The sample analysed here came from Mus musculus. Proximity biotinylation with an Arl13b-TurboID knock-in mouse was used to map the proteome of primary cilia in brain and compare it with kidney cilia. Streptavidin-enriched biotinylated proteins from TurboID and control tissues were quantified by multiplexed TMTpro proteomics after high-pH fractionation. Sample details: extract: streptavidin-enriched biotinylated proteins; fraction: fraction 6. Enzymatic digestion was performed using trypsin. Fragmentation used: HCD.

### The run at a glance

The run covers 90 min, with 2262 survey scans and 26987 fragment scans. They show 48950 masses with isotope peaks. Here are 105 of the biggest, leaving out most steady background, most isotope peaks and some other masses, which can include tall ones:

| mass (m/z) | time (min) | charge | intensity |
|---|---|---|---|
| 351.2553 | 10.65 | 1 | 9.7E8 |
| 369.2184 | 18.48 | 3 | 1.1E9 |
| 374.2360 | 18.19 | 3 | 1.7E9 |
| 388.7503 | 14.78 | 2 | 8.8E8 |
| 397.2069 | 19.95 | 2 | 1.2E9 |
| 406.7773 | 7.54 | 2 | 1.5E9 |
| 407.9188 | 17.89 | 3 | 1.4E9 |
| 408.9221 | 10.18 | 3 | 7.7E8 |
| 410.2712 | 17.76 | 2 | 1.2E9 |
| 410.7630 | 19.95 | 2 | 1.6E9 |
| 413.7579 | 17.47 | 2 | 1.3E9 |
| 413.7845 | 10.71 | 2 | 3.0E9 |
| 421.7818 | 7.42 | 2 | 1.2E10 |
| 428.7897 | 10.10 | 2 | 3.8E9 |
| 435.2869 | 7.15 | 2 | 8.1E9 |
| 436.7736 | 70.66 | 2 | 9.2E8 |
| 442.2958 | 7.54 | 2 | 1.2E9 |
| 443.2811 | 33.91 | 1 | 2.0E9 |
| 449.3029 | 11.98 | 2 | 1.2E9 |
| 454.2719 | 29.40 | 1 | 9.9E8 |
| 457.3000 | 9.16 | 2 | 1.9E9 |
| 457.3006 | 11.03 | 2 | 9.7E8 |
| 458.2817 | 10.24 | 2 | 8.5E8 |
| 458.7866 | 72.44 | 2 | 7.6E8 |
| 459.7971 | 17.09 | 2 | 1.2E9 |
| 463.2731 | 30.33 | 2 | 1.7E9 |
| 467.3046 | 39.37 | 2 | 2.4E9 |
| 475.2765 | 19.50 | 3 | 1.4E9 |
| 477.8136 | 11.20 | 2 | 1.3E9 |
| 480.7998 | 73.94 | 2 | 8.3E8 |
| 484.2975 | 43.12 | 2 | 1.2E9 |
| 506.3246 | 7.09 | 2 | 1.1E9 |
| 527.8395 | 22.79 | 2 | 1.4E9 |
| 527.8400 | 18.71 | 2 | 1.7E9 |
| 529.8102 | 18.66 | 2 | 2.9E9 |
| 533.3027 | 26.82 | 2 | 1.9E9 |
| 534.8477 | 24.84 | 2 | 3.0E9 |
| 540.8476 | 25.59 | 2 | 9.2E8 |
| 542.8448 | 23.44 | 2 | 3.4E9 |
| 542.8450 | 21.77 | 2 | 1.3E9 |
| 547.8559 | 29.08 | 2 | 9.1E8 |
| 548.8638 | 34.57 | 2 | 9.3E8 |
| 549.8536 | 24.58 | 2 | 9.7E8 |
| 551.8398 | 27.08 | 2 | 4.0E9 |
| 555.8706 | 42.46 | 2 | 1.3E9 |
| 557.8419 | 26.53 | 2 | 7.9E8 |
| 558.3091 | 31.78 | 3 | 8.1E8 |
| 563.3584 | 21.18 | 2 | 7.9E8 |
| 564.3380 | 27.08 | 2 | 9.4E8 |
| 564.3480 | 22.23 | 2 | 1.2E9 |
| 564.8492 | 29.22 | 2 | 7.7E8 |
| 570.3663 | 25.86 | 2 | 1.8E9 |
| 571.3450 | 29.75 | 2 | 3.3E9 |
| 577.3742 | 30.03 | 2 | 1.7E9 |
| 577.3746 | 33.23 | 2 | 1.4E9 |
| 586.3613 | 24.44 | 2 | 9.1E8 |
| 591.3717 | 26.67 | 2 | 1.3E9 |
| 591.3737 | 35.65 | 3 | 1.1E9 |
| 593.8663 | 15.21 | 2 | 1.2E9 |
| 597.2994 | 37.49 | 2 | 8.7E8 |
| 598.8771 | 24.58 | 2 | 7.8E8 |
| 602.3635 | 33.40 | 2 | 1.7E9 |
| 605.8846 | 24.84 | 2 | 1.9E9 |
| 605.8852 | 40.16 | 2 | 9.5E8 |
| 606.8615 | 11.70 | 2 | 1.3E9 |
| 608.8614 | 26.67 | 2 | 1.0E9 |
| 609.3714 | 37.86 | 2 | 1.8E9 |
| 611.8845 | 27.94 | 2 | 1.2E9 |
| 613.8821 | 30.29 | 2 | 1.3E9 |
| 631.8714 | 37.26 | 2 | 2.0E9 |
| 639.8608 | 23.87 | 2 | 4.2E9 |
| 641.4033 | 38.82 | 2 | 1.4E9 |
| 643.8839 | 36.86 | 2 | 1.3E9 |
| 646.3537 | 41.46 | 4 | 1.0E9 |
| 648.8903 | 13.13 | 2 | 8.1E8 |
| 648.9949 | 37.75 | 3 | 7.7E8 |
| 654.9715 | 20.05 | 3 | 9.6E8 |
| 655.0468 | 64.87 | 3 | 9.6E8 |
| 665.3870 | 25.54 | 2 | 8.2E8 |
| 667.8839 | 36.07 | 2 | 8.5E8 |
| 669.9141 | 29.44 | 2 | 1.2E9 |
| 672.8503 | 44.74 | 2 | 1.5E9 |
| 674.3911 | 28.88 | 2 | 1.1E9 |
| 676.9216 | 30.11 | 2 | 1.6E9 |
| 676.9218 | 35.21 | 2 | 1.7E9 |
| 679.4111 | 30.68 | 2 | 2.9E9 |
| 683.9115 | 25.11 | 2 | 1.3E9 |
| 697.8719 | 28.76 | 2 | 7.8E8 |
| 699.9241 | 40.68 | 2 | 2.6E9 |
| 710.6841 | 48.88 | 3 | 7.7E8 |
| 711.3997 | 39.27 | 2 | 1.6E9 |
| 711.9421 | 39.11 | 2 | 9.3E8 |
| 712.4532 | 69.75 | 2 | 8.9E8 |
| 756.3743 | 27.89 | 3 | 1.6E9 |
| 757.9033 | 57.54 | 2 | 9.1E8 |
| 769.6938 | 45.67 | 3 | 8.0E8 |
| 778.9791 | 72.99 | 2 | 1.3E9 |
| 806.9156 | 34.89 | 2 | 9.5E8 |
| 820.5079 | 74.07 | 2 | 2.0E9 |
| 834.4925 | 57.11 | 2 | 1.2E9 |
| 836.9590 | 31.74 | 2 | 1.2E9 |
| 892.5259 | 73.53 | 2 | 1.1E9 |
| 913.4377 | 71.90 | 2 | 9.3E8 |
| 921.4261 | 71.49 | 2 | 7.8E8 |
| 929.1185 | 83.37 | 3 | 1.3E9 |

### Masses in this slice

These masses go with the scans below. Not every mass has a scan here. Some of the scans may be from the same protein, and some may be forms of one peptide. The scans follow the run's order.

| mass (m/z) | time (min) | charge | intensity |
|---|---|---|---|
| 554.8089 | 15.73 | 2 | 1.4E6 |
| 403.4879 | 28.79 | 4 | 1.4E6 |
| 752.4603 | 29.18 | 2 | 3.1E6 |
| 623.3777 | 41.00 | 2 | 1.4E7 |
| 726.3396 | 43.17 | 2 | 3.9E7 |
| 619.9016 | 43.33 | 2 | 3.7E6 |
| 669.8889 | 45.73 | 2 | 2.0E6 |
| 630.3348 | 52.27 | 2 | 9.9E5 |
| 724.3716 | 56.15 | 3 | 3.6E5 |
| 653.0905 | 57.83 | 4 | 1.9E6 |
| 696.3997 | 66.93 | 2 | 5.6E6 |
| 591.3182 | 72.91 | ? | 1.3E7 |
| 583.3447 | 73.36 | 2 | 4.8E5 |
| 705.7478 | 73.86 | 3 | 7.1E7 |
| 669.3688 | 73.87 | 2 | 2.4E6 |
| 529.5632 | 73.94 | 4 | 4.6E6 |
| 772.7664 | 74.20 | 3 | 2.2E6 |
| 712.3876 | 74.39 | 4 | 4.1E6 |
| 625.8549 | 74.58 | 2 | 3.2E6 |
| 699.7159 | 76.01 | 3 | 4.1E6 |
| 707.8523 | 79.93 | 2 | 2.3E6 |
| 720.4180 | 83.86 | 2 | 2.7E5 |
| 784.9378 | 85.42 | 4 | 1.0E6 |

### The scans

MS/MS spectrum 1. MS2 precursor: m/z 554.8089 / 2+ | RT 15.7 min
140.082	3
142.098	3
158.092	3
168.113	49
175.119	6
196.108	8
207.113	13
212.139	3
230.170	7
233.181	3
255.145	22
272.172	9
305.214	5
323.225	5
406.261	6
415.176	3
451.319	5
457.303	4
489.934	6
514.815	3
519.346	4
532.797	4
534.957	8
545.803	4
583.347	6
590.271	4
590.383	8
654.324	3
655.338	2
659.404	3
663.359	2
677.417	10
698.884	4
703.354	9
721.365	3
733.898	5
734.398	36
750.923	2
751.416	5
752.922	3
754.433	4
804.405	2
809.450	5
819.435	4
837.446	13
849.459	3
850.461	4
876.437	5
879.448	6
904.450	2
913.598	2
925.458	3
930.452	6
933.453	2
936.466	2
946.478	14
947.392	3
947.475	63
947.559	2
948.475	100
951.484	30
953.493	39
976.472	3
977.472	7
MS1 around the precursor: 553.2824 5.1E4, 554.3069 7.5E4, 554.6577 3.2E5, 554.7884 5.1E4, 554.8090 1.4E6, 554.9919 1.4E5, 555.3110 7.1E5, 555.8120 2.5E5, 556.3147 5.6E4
Putative peptide: (+304.21)-TLASC(+57.02)PR
Confidence in the match: secure
Lower-ranked matches: nothing close
From: Geranylgeranyl transferase type-2 subunit alpha (Rabggta, Q9JHK4)
Annotated peaks: 158.092 y1-17 | 175.119 y1 | 255.145 y2-17 | 272.172 y2 | 305.214 cleaved tag | 406.261 b1 | 415.176 y3-17 | 519.346 b2 | 545.803 p-18^2+ | 590.271 y5 | 590.383 b3 | 659.404 b4-18 | 677.417 b4 | 703.354 y6 | 809.450 a5 | 819.435 b5-18 | 837.446 b5

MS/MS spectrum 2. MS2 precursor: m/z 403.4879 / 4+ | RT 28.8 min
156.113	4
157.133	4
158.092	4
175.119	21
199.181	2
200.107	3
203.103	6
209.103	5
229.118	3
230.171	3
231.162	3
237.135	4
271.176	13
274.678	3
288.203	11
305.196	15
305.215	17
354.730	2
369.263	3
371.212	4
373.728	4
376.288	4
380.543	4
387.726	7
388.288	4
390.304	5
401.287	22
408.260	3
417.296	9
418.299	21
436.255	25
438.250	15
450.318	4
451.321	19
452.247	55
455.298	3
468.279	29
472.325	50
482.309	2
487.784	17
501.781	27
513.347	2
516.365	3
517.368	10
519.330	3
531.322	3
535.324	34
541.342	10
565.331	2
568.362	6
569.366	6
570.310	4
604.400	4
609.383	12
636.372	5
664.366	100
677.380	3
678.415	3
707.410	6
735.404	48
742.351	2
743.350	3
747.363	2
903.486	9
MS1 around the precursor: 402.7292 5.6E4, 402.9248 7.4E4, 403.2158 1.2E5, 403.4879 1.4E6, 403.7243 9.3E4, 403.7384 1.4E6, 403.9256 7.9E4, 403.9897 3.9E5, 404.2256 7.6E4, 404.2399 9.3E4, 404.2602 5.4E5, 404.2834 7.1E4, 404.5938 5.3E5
Putative peptide: (+304.21)-RSPEEVHALLR
Confidence in the match: secure
Lower-ranked matches: nothing close
From: Protein C-mannosyl-transferase DPY19L3 (Dpy19l3, Q71B07)
Annotated peaks: 158.092 y1-17 | 175.119 y1 | 231.162 b1^2+ | 271.176 y2-17 | 274.678 b2^2+ | 288.203 y2 | 305.196 y5^2+ | 305.215 cleaved tag | 354.730 y6^2+ | 380.543 b7^3+ | 387.726 b4^2+ | 401.287 y3 | 452.247 b5^2+ | 455.298 y4-17 | 472.325 y4 | 501.781 b6^2+ | 531.322 b2-17 | 570.310 b7^2+ | 609.383 y5 | 903.486 b5

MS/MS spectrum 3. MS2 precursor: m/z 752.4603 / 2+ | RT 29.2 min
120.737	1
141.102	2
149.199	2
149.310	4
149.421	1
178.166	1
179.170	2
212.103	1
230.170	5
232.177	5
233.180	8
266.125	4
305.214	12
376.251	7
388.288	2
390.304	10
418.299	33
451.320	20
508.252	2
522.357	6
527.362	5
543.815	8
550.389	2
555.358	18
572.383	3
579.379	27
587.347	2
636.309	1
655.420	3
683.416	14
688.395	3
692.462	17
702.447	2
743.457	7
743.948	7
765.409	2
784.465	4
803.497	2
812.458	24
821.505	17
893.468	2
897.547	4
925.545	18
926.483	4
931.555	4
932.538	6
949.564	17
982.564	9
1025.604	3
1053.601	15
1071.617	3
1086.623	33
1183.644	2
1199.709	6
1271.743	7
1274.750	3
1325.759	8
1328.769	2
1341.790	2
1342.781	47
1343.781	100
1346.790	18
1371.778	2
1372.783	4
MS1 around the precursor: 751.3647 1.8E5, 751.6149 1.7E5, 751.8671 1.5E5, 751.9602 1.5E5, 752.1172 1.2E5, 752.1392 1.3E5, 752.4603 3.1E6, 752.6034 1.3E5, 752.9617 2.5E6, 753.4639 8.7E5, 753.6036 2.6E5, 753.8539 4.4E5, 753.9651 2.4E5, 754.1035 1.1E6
Putative peptide: (+304.21)-LHQELGAK(+304.21)
Confidence in the match: secure
Lower-ranked matches: nothing close
From: Glycogen debranching enzyme (Agl, F8VPN4)
Annotated peaks: 266.125 internal HQ | 305.214 cleaved tag | 390.304 a1 | 418.299 b1 | 451.320 y1 | 508.252 internal HQEL | 522.357 y2 | 527.362 a2 | 543.815 y7^2+ | 555.358 b2 | 579.379 y3 | 655.420 a3 | 683.416 b3 | 692.462 y4 | 743.457 p-18^2+ | 743.948 p-17^2+ | 784.465 a4 | 803.497 y5-18 | 812.458 b4 | 821.505 y5 | 897.547 a5 | 925.545 b5 | 931.555 y6-18 | 932.538 y6-17 | 949.564 y6 | 982.564 b6 | 1025.604 a7 | 1053.601 b7 | 1086.623 y7

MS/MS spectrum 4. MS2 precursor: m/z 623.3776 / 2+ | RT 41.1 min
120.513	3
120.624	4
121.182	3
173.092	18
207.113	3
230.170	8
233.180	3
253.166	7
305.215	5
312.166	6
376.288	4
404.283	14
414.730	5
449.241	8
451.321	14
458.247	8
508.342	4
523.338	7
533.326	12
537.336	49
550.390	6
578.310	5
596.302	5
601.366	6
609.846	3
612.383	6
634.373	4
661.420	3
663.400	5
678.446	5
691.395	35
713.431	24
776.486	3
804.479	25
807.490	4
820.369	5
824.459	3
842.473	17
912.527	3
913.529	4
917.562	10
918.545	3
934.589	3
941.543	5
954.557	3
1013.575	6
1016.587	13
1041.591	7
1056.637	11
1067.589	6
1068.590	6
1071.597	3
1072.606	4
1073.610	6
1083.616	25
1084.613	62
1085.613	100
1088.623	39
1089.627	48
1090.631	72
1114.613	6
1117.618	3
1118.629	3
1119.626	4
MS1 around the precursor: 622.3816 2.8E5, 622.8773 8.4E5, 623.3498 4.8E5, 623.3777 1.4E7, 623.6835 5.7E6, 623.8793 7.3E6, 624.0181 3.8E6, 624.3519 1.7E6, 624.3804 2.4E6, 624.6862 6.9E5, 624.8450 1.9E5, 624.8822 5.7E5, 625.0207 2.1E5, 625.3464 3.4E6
Putative peptide: (+304.21)-VETGILRPG
Confidence in the match: secure
Lower-ranked matches: nothing close
From: Elongation factor 1-alpha 2 (Eef1a2, P62631)
Annotated peaks: 173.092 y2 | 305.215 cleaved tag | 312.166 y3-17 | 376.288 a1 | 404.283 b1 | 533.326 b2 | 537.336 b7^2+ | 612.383 y6 | 634.373 b3 | 663.400 a4 | 691.395 b4 | 713.431 y7 | 776.486 a5 | 804.479 b5 | 824.459 y8-18 | 842.473 y8 | 917.562 b6 | 1056.637 b7-17

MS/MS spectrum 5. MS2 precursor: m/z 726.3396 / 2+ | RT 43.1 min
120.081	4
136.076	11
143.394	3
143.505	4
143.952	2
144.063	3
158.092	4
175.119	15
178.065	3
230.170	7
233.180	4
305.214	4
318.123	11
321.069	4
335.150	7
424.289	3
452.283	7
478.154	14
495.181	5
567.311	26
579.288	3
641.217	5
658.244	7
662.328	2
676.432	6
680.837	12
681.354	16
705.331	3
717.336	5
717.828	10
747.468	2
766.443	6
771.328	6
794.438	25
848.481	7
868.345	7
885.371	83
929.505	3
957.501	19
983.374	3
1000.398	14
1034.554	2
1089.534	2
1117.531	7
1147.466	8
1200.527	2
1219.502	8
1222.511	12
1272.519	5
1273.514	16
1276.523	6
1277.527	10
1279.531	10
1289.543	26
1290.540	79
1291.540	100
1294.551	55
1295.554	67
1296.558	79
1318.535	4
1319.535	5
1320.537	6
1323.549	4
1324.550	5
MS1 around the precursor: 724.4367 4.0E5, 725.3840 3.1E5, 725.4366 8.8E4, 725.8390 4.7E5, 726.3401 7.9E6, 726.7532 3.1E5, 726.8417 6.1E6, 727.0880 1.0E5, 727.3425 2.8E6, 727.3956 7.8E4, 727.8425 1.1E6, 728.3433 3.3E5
Putative peptide: (+304.21)-FDNLYC(+57.02)C(+57.02)R
Confidence in the match: secure
Lower-ranked matches: nothing close
From: S-adenosylhomocysteine hydrolase-like protein 1 (Ahcyl1, Q80SW1) (or a close relative)
Annotated peaks: 120.081 Imm-F | 136.076 Imm-Y | 158.092 y1-17 | 175.119 y1 | 305.214 cleaved tag | 318.123 y2-17 | 335.150 y2 | 424.289 a1 | 452.283 b1 | 478.154 y3-17 | 495.181 y3 | 567.311 b2 | 641.217 y4-17 | 658.244 y4 | 681.354 b3 | 717.336 p-18^2+ | 717.828 p-17^2+ | 766.443 a4 | 771.328 y5 | 794.438 b4 | 868.345 y6-17 | 885.371 y6 | 929.505 a5 | 957.501 b5 | 983.374 y7-17 | 1000.398 y7 | 1089.534 a6 | 1117.531 b6

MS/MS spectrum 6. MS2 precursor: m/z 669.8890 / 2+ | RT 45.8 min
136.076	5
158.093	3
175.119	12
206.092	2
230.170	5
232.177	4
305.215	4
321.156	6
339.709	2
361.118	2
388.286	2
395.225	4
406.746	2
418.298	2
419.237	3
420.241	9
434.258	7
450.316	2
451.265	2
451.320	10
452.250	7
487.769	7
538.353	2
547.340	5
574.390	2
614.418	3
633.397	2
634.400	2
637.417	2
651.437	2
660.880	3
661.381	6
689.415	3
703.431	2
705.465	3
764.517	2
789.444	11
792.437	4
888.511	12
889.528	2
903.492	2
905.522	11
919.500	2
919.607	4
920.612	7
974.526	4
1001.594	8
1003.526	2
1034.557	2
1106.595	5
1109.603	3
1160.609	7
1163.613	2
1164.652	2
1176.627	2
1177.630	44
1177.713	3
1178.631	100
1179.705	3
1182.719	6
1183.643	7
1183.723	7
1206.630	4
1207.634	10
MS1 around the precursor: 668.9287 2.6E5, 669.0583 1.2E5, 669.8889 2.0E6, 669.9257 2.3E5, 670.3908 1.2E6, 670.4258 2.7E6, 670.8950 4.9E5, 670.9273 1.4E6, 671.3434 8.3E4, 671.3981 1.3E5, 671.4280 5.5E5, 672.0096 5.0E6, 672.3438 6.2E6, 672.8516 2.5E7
Putative peptide: (+304.21)-ELNQVLYR
Confidence in the match: secure
Lower-ranked matches: nothing close
From: Glycogen debranching enzyme (Agl, F8VPN4)
Annotated peaks: 136.076 Imm-Y | 158.093 y1-17 | 175.119 y1 | 305.215 cleaved tag | 321.156 y2-17 | 434.258 b1 | 451.265 y3 | 547.340 b2 | 660.880 p-18^2+ | 661.381 b3 | 789.444 b4 | 792.437 y6 | 888.511 b5 | 905.522 y7 | 1001.594 b6 | 1164.652 b7

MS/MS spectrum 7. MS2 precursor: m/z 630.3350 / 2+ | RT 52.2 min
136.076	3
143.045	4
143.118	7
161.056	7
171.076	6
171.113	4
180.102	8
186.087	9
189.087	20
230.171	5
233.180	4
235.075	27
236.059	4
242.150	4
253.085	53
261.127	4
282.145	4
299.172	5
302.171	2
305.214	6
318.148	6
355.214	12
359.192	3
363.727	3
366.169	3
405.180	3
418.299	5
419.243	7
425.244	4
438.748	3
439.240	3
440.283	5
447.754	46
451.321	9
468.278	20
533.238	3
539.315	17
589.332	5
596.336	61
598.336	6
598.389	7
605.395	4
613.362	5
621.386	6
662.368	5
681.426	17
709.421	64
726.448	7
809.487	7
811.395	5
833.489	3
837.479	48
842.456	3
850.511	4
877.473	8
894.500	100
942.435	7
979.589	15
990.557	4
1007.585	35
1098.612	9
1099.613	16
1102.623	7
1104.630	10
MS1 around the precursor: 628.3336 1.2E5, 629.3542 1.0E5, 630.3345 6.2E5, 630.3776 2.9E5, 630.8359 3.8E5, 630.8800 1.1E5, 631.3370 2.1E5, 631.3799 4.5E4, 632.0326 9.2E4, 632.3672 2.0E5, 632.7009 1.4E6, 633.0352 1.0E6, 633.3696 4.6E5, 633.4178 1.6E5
Putative peptide: (+304.21)-YAGLQGLM(+15.99)S
Confidence in the match: secure
Lower-ranked matches: nothing close
From: Glycogen debranching enzyme (Agl, F8VPN4)
Annotated peaks: 136.076 Imm-Y | 143.118 internal GL-28 | 171.113 internal GL | 186.087 internal QG | 189.087 y2-64 | 235.075 y2-18 | 242.150 internal LQ | 253.085 y2 | 261.127 internal LM(+15.99) | 299.172 internal GLQ | 302.171 y3-64 | 305.214 cleaved tag | 318.148 internal GLM(+15.99) | 359.192 y4-64 | 366.169 y3 | 405.180 y4-18 | 440.283 a1 | 468.278 b1 | 533.238 y5-18 | 539.315 b2 | 596.336 b3 | 598.336 p-64^2+ | 681.426 a4 | 709.421 b4 | 809.487 a5 | 837.479 b5 | 877.473 b6-17 | 894.500 b6 | 979.589 a7 | 990.557 b7-17 | 1007.585 b7

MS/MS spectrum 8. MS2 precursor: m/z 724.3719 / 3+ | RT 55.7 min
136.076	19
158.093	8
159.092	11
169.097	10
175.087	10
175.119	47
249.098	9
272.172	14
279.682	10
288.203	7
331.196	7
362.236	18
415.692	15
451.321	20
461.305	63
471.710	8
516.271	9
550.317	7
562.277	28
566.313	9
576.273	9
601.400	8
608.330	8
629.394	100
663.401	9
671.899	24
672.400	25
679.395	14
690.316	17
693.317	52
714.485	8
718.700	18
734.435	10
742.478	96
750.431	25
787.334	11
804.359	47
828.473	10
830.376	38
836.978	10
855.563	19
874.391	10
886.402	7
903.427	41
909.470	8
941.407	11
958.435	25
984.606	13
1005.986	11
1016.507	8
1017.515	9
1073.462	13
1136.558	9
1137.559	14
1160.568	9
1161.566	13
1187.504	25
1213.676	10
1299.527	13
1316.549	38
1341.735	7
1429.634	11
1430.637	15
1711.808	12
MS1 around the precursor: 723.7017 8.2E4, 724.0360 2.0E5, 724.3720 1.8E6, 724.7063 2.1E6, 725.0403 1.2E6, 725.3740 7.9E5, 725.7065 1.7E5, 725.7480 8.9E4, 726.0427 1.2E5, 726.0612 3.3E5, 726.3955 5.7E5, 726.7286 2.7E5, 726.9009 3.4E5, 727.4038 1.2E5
Putative peptide: (+304.21)-GVPALIENDQHMNC(+57.02)IR
Confidence in the match: secure
Lower-ranked matches: nothing close
From: Glycogen debranching enzyme (Agl, F8VPN4)
Annotated peaks: 158.093 y1-17 | 169.097 internal PA | 175.119 y1 | 288.203 y2 | 362.236 b1 | 415.692 y6^2+ | 461.305 b2 | 562.277 y4 | 601.400 a4 | 629.394 b4 | 693.317 y5 | 714.485 a5 | 718.700 p-17^3+ | 742.478 b5 | 830.376 y6 | 855.563 b6 | 941.407 y7-17 | 958.435 y7 | 984.606 b7 | 1073.462 y8 | 1187.504 y9 | 1213.676 b9 | 1299.527 y10-17 | 1316.549 y10 | 1341.735 b10 | 1429.634 y11 | 1430.637 y11 iso1

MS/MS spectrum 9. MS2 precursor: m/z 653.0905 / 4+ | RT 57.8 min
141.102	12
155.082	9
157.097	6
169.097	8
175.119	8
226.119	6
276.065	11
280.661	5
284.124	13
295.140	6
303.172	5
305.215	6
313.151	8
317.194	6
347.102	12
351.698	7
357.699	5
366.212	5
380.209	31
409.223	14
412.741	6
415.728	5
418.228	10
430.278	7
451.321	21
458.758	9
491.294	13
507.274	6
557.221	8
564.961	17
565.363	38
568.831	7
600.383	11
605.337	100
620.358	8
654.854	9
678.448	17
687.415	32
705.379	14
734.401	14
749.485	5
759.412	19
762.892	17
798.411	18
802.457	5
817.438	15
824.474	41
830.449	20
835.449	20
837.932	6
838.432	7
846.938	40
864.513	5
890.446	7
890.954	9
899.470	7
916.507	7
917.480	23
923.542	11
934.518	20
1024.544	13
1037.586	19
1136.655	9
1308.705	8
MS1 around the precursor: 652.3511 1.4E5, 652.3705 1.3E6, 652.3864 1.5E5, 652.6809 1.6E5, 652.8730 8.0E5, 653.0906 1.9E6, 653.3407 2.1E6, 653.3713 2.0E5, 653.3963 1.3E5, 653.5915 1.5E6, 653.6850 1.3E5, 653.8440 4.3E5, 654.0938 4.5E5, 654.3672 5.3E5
Putative peptide: (+304.21)-WNPGASPADTGDVNVHSGIIAAR
Confidence in the match: secure
Lower-ranked matches: nothing close
From: Glycogen debranching enzyme (Agl, F8VPN4)
Annotated peaks: 141.102 internal PA-28 | 155.082 internal PG | 169.097 internal PA | 175.119 y1 | 226.119 internal PGA | 284.124 internal PAD | 305.215 cleaved tag | 313.151 internal PGAS | 317.194 y3 | 412.741 y8^2+ | 430.278 y4 | 491.294 b1 | 557.221 internal PADTGD | 564.961 y17^3+ | 568.831 y11^2+ | 600.383 y6 | 605.337 b2 | 654.854 y13^2+ | 687.415 y7 | 705.379 y14^2+ | 759.412 b4 | 762.892 y15^2+ | 798.411 y16^2+ | 802.457 a5 | 824.474 y8 | 830.449 b5 | 837.932 y17-18^2+ | 838.432 y17-17^2+ | 846.938 y17^2+ | 890.446 y18^2+ | 890.954 y18^2+ iso1 | 899.470 b6-18 | 917.480 b6 | 923.542 y9 | 1037.586 y10 | 1136.655 y11 | 1308.705 y13

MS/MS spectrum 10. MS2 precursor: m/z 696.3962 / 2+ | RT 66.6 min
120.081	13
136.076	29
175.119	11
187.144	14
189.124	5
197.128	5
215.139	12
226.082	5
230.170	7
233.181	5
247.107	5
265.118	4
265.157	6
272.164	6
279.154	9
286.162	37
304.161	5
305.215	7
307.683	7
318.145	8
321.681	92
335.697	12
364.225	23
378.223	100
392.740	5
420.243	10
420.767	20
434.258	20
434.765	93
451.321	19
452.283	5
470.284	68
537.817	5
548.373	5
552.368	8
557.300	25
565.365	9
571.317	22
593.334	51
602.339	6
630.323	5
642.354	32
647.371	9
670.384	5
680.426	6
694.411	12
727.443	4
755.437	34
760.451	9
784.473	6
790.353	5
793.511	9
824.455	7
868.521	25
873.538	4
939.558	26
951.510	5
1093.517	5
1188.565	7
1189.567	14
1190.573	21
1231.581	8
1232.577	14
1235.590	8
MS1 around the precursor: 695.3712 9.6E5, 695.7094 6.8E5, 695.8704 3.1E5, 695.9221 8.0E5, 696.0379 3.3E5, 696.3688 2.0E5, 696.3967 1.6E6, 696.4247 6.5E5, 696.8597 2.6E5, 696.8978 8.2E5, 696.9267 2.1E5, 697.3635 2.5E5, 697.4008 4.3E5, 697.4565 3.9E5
Putative peptide: (+304.21)-EHALLAYTLG
Confidence in the match: secure
Lower-ranked matches: nothing close
From: Elongation factor 1-alpha 2 (Eef1a2, P62631) (or a close relative)
Annotated peaks: 136.076 Imm-Y | 189.124 y2 | 272.164 y3-18 | 305.215 cleaved tag | 434.258 b1 | 434.765 b5^2+ | 470.284 b6^2+ | 571.317 b2 | 593.334 b8-18^2+ | 602.339 b8^2+ | 642.354 b3 | 727.443 a4 | 755.437 b4 | 868.521 b5 | 939.558 b6

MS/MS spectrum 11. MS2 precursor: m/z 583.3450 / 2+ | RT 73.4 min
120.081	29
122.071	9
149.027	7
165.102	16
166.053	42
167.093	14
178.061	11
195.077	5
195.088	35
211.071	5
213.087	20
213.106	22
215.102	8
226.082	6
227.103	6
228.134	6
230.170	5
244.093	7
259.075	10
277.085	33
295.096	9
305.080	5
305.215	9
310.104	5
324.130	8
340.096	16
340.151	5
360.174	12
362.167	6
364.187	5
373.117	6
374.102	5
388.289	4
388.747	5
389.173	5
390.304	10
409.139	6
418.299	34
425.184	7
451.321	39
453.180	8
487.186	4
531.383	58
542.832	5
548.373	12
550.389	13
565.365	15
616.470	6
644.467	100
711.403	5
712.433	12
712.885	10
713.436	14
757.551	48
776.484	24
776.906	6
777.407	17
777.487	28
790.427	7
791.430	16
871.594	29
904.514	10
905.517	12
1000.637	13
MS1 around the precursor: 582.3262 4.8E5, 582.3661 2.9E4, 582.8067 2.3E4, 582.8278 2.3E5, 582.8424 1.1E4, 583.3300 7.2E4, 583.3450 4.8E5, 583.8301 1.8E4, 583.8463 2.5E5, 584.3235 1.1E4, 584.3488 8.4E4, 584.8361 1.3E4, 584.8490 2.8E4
Putative peptide: (+304.21)-ILLLNEM(+15.99)
Confidence in the match: secure
Lower-ranked matches: nothing close
From: Glycogen debranching enzyme (Agl, F8VPN4)
Annotated peaks: 166.053 y1 | 226.082 internal NE-18 | 228.134 internal LN | 244.093 internal NE | 277.085 y2-18 | 295.096 y2 | 305.215 cleaved tag | 390.304 a1 | 409.139 y3 | 418.299 b1 | 531.383 b2 | 616.470 a3 | 644.467 b3 | 757.551 b4 | 871.594 b5 | 1000.637 b6

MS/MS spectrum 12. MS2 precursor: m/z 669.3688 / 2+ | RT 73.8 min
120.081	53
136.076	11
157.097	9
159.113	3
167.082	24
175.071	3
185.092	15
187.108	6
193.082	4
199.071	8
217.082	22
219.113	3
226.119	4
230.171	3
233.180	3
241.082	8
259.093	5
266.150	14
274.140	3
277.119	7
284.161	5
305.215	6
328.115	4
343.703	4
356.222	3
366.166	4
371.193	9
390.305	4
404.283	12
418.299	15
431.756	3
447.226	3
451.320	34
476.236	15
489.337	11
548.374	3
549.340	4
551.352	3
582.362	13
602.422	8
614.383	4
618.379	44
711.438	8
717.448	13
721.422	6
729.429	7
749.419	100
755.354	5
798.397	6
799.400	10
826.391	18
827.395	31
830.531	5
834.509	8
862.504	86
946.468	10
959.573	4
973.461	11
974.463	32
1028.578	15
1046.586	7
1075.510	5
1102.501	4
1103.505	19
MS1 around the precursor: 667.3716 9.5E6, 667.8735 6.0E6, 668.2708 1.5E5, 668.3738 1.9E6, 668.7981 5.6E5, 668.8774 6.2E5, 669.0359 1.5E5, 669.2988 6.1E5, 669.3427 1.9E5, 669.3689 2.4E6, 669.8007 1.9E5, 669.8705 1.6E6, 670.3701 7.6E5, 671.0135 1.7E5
Putative peptide: (+304.21)-LAEMLPSVSS
Confidence in the match: secure
Lower-ranked matches: nothing close
From: Geranylgeranyl transferase type-2 subunit alpha (Rabggta, Q9JHK4)
Annotated peaks: 175.071 y2-18 | 193.082 y2 | 266.150 internal PSV-18 | 274.140 y3-18 | 284.161 internal PSV | 305.215 cleaved tag | 371.193 internal PSVS | 390.305 a1 | 418.299 b1 | 476.236 y5 | 489.337 b2 | 618.379 b3 | 721.422 a4 | 749.419 b4 | 834.509 a5 | 862.504 b5 | 1028.578 b7-18 | 1046.586 b7

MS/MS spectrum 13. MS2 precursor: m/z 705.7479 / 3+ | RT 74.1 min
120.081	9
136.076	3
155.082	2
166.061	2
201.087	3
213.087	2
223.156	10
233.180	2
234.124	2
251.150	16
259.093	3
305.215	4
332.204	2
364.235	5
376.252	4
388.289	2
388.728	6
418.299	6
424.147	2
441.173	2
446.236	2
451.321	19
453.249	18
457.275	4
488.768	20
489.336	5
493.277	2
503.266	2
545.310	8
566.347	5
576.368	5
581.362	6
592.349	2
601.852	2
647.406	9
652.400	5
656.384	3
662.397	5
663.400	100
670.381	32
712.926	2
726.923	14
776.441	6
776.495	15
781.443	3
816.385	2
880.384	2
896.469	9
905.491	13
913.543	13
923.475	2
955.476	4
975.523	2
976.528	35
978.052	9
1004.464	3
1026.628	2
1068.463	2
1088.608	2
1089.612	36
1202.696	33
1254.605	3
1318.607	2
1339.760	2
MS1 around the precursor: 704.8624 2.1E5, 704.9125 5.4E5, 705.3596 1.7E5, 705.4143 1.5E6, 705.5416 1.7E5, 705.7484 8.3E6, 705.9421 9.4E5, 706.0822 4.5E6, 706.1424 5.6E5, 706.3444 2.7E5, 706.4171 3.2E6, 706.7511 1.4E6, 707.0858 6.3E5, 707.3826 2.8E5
Putative peptide: (+304.21)-ALSAEEALIHLPDK(+304.21)
Confidence in the match: secure
Lower-ranked matches: nothing close
From: Glycogen debranching enzyme (Agl, F8VPN4)
Annotated peaks: 201.087 internal AE | 213.087 internal PD | 223.156 internal IH-28 | 251.150 internal IH | 259.093 internal EE | 305.215 cleaved tag | 332.204 y3^2+ | 364.235 internal LIH | 376.252 b1 | 451.321 y1 | 457.275 y5^2+ | 489.336 b2 | 566.347 y2 | 576.368 b3 | 647.406 b4 | 663.400 y3 | 670.381 b10^2+ | 726.923 b11^2+ | 776.441 b5 | 905.491 b6 | 913.543 y5 | 976.528 b7 | 1026.628 y6 | 1089.612 b8 | 1202.696 b9 | 1339.760 b10

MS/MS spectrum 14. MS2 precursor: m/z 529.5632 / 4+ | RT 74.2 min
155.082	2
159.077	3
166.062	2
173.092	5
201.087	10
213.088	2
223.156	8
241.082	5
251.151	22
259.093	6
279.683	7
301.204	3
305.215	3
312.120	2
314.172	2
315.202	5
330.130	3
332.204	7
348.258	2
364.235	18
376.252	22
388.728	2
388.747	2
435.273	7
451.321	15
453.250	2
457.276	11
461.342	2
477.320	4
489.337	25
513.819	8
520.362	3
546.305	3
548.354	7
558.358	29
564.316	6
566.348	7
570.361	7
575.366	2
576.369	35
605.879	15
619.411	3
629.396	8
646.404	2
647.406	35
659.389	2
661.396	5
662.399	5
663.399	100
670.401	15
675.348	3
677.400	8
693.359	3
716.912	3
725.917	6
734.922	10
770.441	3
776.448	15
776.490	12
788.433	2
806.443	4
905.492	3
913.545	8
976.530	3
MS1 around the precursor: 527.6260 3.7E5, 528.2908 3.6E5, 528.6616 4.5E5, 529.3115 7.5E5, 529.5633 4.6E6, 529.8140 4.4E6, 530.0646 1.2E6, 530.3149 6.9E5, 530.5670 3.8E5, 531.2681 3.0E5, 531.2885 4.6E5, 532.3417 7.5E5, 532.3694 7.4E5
Same neutral mass as scan 13, in a different charge state and at about the same time. The peaks in common include that scan's b6, b7, y1, y2, y3, y3^2+, y5 and y5^2+.
Putative peptide: (+304.21)-ALSAEEALIHLPDK(+304.21)
Confidence in the match: secure
Lower-ranked matches: nothing close
From: Glycogen debranching enzyme (Agl, F8VPN4)
Annotated peaks: 159.077 internal SA | 173.092 internal AE-28 | 201.087 internal AE | 213.088 internal PD | 223.156 internal IH-28 | 241.082 internal EE-18 | 251.151 internal IH | 259.093 internal EE | 305.215 cleaved tag | 312.120 internal AEE-18 | 314.172 internal EAL | 330.130 internal AEE | 332.204 y3^2+ | 348.258 a1 | 364.235 internal LIH | 376.252 b1 | 388.747 y4^2+ | 435.273 internal ALIH | 451.321 y1 | 457.276 y5^2+ | 461.342 a2 | 477.320 internal LIHL | 489.337 b2 | 513.819 y6^2+ | 558.358 b3-18 | 566.348 y2 | 570.361 y7^2+ | 576.369 b3 | 605.879 y8^2+ | 619.411 a4 | 629.396 b4-18 | 647.406 b4 | 661.396 y9-18^2+ | 663.399 y3 | 670.401 y9^2+ | 725.917 y10-18^2+ | 734.922 y10^2+ | 770.441 y11^2+ | 776.448 b5 | 776.490 y4 | 905.492 b6 | 913.545 y5 | 976.530 b7

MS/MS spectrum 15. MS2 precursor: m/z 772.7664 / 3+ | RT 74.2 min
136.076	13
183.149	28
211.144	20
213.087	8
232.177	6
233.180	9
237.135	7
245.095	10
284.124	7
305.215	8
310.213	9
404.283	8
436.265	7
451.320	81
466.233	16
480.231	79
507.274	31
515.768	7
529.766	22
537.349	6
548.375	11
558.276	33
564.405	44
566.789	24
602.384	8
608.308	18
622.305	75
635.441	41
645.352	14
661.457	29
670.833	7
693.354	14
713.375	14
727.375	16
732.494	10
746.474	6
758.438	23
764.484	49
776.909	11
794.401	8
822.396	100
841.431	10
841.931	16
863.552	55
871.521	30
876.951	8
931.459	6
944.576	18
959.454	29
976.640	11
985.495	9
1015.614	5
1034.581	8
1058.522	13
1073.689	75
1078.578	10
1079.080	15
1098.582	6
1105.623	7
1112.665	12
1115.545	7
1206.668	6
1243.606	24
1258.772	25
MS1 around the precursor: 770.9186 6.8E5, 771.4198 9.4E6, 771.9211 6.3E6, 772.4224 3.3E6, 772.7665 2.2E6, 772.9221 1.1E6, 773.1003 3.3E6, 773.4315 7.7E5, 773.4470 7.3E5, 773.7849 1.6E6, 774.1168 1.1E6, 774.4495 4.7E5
Putative peptide: (+304.21)-SDWEHVGQPIVEALK(+304.21)
Confidence in the match: secure
Lower-ranked matches: nothing close
From: Gem (Nuclear organelle) associated protein 4 (Gemin4, Q6P6L6)
Annotated peaks: 183.149 internal PI-28 | 211.144 internal PI | 237.135 internal HV | 305.215 cleaved tag | 310.213 internal PIV | 451.320 y1 | 480.231 b5^2+ | 507.274 b2 | 529.766 b6^2+ | 537.349 y7^2+ | 558.276 b7^2+ | 564.405 y2 | 622.305 b8^2+ | 635.441 y3 | 670.833 b9^2+ | 693.354 b3 | 727.375 b10^2+ | 746.474 y4-18 | 764.484 y4 | 776.909 b11^2+ | 794.401 a4 | 822.396 b4 | 841.431 b12^2+ | 841.931 b12^2+ iso1 | 863.552 y5 | 876.951 b13^2+ | 931.459 a5 | 959.454 b5 | 976.640 y6 | 1058.522 b6 | 1073.689 y7 | 1115.545 b7 | 1243.606 b8 | 1258.772 y9

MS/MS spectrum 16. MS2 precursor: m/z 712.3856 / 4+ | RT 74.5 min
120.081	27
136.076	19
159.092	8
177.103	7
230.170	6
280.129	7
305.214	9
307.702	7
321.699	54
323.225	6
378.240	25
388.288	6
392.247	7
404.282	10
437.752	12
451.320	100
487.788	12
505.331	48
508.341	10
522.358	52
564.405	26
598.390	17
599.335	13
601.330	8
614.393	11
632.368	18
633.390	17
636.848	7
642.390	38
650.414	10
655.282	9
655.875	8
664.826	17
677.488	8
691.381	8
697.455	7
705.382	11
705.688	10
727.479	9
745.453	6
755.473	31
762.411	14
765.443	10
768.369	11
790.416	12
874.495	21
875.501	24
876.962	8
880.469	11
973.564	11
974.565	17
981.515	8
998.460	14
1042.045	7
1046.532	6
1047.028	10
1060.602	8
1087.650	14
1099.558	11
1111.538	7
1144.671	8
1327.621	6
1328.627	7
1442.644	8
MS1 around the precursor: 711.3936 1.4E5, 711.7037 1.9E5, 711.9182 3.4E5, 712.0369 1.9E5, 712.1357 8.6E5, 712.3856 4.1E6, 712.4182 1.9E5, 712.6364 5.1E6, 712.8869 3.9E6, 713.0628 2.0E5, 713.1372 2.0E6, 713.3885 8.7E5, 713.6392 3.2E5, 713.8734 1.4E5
Putative peptide: (+304.21)-SLHLPSFDAHLTELTDDQAK(+304.21)
Confidence in the match: secure
Lower-ranked matches: nothing close
From: S-adenosylhomocysteine hydrolase-like protein 1 (Ahcyl1, Q80SW1)
Annotated peaks: 120.081 Imm-F | 305.214 cleaved tag | 321.699 b3^2+ | 378.240 b4^2+ | 392.247 b1 | 451.320 y1 | 505.331 b2 | 522.358 y2 | 601.330 b8^2+ | 614.393 a3 | 633.390 y3-17 | 636.848 b9^2+ | 642.390 b3 | 650.414 y3 | 655.282 internal PSFDAH | 705.382 b10^2+ | 727.479 a4 | 755.473 b4 | 765.443 y4 | 876.962 b13^2+ | 880.469 y5 | 981.515 y6 | 1046.532 y16^2+ | 1047.028 y16^2+ iso1

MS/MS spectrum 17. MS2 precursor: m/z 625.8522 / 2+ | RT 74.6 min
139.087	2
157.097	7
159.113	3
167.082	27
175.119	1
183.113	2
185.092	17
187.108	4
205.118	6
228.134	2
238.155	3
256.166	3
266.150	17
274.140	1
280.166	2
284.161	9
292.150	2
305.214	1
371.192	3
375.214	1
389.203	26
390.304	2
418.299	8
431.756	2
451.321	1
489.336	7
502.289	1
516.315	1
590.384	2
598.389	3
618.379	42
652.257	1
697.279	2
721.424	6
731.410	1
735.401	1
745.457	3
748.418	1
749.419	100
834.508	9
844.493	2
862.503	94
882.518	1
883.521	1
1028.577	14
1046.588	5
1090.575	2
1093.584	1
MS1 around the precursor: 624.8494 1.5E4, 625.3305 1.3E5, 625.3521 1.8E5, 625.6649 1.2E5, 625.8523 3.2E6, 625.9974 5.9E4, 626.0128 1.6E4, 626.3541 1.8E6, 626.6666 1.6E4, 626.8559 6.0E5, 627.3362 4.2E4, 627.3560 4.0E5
Relative to scan 12, the neutral mass is about 87.03 Da lighter. Recurring here: scan 12's b1, b2, b3, b4, b5 and b7. Shifted by that mass: that scan's y5 to 389.203 (y4 here).
Putative peptide: (+304.21)-LAEMLPSVS
Confidence in the match: secure
Lower-ranked matches: nothing close
From: Geranylgeranyl transferase type-2 subunit alpha (Rabggta, Q9JHK4)
Annotated peaks: 157.097 internal PS-28 | 167.082 internal PS-18 | 185.092 internal PS | 187.108 y2-18 | 205.118 y2 | 266.150 internal PSV-18 | 274.140 y3-18 | 284.161 internal PSV | 292.150 y3 | 305.214 cleaved tag | 371.192 y4-18 | 389.203 y4 | 390.304 a1 | 418.299 b1 | 489.336 b2 | 502.289 y5 | 590.384 a3 | 618.379 b3 | 721.424 a4 | 731.410 b4-18 | 749.419 b4 | 834.508 a5 | 844.493 b5-18 | 862.503 b5 | 1028.577 b7-18 | 1046.588 b7

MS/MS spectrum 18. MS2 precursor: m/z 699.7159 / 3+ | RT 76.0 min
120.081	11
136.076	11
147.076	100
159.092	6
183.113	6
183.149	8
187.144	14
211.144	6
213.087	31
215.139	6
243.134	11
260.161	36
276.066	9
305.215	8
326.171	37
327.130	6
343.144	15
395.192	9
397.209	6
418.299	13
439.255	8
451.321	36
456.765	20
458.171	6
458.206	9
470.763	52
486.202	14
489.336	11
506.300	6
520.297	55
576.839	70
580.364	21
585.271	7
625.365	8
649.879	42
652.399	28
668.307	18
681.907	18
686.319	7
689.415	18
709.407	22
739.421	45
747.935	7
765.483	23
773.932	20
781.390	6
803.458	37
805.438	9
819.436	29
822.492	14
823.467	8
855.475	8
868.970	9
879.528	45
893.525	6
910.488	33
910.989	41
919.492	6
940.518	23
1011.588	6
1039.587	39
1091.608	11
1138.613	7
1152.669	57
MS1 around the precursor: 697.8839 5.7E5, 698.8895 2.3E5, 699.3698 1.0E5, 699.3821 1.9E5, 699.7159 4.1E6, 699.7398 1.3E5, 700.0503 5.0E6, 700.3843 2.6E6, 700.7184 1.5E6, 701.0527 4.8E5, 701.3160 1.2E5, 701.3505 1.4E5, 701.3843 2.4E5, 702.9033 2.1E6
Putative peptide: (+304.21)-IGVDNHVLPLDC(+57.02)VTLQ
Confidence in the match: secure
Lower-ranked matches: nothing close
From: Glycogen debranching enzyme (Agl, F8VPN4)
Annotated peaks: 147.076 y1 | 183.149 internal LP-28 | 187.144 internal TL-28 | 211.144 internal LP | 215.139 internal TL | 243.134 y2-17 | 260.161 y2 | 276.066 internal DC(+57.02) | 305.215 cleaved tag | 326.171 internal PLD | 418.299 b1 | 439.255 internal LPLD | 470.763 b6^2+ | 486.202 internal PLDC(+57.02) | 520.297 b7^2+ | 576.839 b8^2+ | 585.271 internal PLDC(+57.02)V | 625.365 b9^2+ | 681.907 b10^2+ | 686.319 internal PLDC(+57.02)VT | 689.415 b4 | 739.421 b11^2+ | 803.458 b5 | 819.436 b12^2+ | 868.970 b13^2+ | 910.488 b14-18^2+ | 910.989 b14-17^2+ | 919.492 b14^2+ | 940.518 b6 | 1011.588 a7 | 1039.587 b7 | 1152.669 b8

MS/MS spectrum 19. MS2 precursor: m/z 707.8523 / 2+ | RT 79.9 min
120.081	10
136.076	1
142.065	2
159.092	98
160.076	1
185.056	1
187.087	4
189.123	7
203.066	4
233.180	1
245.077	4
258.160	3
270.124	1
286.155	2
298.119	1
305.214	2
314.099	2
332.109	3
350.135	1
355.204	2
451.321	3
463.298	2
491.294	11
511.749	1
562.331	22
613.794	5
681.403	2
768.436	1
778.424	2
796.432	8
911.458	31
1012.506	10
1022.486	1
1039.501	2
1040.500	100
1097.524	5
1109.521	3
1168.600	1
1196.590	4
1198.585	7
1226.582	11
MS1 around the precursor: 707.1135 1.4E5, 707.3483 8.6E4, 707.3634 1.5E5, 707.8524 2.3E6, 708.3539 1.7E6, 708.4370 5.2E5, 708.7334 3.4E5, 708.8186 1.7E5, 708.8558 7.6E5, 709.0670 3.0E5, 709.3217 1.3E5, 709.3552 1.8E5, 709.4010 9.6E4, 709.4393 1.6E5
Putative peptide: (+304.21)-WAFSDEWVA
Confidence in the match: secure
Lower-ranked matches: nothing close
From: Gem (Nuclear organelle) associated protein 4 (Gemin4, Q6P6L6)
Annotated peaks: 120.081 Imm-F | 159.092 Imm-W | 185.056 internal SD-18 | 189.123 y2 | 203.066 internal SD | 245.077 internal DE | 258.160 internal WV-28 | 286.155 internal WV | 305.214 cleaved tag | 314.099 internal SDE-18 | 332.109 internal SDE | 350.135 internal FSD | 463.298 a1 | 491.294 b1 | 562.331 b2 | 681.403 a3 | 768.436 a4 | 778.424 b4-18 | 796.432 b4 | 911.458 b5 | 1012.506 a6 | 1022.486 b6-18 | 1040.500 b6 | 1198.585 a7 | 1226.582 b7

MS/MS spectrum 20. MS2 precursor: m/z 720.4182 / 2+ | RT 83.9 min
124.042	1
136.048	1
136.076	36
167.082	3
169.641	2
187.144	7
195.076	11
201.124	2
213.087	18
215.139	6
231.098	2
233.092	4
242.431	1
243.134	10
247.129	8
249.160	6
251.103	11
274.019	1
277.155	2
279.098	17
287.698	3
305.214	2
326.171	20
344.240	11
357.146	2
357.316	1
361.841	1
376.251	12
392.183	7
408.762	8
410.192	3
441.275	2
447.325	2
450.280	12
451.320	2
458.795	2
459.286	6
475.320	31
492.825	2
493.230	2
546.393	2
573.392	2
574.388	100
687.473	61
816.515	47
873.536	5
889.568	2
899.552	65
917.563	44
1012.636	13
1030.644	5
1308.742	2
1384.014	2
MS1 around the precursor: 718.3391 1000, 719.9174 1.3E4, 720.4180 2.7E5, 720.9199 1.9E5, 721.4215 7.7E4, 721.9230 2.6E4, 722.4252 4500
Putative peptide: (+304.21)-AVVLETLYDL
Confidence in the match: secure
Lower-ranked matches: nothing close
From: Glycogen debranching enzyme (Agl, F8VPN4)
Annotated peaks: 136.076 Imm-Y | 187.144 internal TL-28 | 213.087 internal ET-18 | 215.139 internal TL | 231.098 internal ET | 243.134 internal LE | 247.129 y2 | 249.160 internal LY-28 | 251.103 internal YD-28 | 277.155 internal LY | 279.098 internal YD | 305.214 cleaved tag | 376.251 b1 | 392.183 y3-18 | 410.192 y3 | 447.325 a2 | 475.320 b2 | 493.230 internal TLYD | 546.393 a3 | 574.388 b3 | 687.473 b4 | 816.515 b5 | 889.568 a6 | 899.552 b6-18 | 917.563 b6 | 1012.636 b7-18 | 1030.644 b7 | 1308.742 b9

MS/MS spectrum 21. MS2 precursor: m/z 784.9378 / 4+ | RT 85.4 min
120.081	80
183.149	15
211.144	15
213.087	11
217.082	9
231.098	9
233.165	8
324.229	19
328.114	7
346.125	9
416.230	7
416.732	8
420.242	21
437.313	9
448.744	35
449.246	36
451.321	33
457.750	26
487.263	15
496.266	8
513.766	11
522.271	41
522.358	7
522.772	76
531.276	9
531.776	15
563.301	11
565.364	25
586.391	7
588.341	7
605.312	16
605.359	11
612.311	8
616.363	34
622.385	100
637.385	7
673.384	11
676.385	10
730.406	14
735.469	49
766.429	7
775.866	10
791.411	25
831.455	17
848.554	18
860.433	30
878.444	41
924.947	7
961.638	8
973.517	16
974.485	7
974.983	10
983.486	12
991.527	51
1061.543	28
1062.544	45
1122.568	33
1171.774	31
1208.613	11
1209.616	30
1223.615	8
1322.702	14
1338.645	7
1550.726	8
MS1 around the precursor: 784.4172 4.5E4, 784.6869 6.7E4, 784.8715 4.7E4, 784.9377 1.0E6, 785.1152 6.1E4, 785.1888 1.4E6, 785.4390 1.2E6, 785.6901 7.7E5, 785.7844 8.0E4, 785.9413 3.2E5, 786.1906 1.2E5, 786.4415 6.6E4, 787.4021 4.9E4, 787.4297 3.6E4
Putative peptide: (+304.21)-EELDSLMTDETIANVPILILGNK(+304.21)
Confidence in the match: secure
Lower-ranked matches: nothing close
From: Small COPII coat GTPase SAR1B (Sar1b, Q9CQC9)
Annotated peaks: 324.229 internal PIL | 328.114 internal TDE-18 | 346.125 internal TDE | 437.313 internal PILI | 451.321 y1 | 563.301 b2 | 565.364 y2 | 586.391 y8^2+ | 605.359 y3-17 | 622.385 y3 | 676.385 b3 | 735.469 y4 | 791.411 b4 | 848.554 y5 | 860.433 b5-18 | 878.444 b5 | 961.638 y6 | 973.517 b6-18 | 991.527 b6 | 1122.568 b7 | 1171.774 y8 | 1223.615 b8 | 1338.645 b9 | 1550.726 b11-18

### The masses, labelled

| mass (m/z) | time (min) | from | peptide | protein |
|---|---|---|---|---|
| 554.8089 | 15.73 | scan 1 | (+304.21)-TLASC(+57.02)PR | Rabggta |
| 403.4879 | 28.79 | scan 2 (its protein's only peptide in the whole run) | (+304.21)-RSPEEVHALLR | Dpy19l3 (rests on one peptide) |
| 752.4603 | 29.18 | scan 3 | (+304.21)-LHQELGAK(+304.21) | Agl |
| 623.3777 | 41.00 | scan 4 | (+304.21)-VETGILRPG | Eef1a2 |
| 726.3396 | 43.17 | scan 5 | (+304.21)-FDNLYC(+57.02)C(+57.02)R | Ahcyl1 (or a close relative) |
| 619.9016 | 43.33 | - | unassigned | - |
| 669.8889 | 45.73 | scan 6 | (+304.21)-ELNQVLYR | Agl |
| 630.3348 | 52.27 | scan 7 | (+304.21)-YAGLQGLM(+15.99)S | Agl |
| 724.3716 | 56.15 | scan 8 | (+304.21)-GVPALIENDQHMNC(+57.02)IR | Agl |
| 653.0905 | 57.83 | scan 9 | (+304.21)-WNPGASPADTGDVNVHSGIIAAR | Agl |
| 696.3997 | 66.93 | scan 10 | (+304.21)-EHALLAYTLG | Eef1a2 (or a close relative) |
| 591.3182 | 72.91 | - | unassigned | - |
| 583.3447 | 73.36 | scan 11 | (+304.21)-ILLLNEM(+15.99) | Agl |
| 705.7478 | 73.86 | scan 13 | (+304.21)-ALSAEEALIHLPDK(+304.21) | Agl |
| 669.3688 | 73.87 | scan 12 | (+304.21)-LAEMLPSVSS | Rabggta |
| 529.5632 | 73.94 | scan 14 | (+304.21)-ALSAEEALIHLPDK(+304.21) | Agl |
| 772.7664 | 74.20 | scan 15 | (+304.21)-SDWEHVGQPIVEALK(+304.21) | Gemin4 |
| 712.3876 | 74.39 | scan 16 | (+304.21)-SLHLPSFDAHLTELTDDQAK(+304.21) | Ahcyl1 |
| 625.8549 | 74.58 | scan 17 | (+304.21)-LAEMLPSVS | Rabggta |
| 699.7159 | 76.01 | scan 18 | (+304.21)-IGVDNHVLPLDC(+57.02)VTLQ | Agl |
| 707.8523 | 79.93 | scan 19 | (+304.21)-WAFSDEWVA | Gemin4 |
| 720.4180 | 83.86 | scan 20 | (+304.21)-AVVLETLYDL | Agl |
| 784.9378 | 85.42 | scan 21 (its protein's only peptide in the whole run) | (+304.21)-EELDSLMTDETIANVPILILGNK(+304.21) | Sar1b (rests on one peptide) |

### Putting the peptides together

- Scans 1, 12 and 17: 3 peptides of Geranylgeranyl transferase type-2 subunit alpha (Rabggta, Q9JHK4). These scans cover residues 528-534 and 555-564 of its 567 residues.
- Scans 3, 6, 7, 8, 9, 11, 13, 14, 18 and 20: 9 peptides of Glycogen debranching enzyme (Agl, F8VPN4). These scans cover residues 9-15, 115-130, 270-285, 438-451, 680-702, 708-715, 903-910, 933-941 and 1523-1532 of its 1532 residues.
- Scans 4 and 10: 2 peptides of Elongation factor 1-alpha 2 (Eef1a2, P62631). These scans cover residues 135-144 and 267-275 of its 463 residues. 1 of the peptides could also come from a close relative.
- Scans 5 and 16: 2 peptides of S-adenosylhomocysteine hydrolase-like protein 1 (Ahcyl1, Q80SW1). These scans cover residues 287-294 and 494-513 of its 530 residues. 1 of the peptides could also come from a close relative.
- Scans 15 and 19: 2 peptides of Gem (Nuclear organelle) associated protein 4 (Gemin4, Q6P6L6). These scans cover residues 37-51 and 431-439 of its 1058 residues.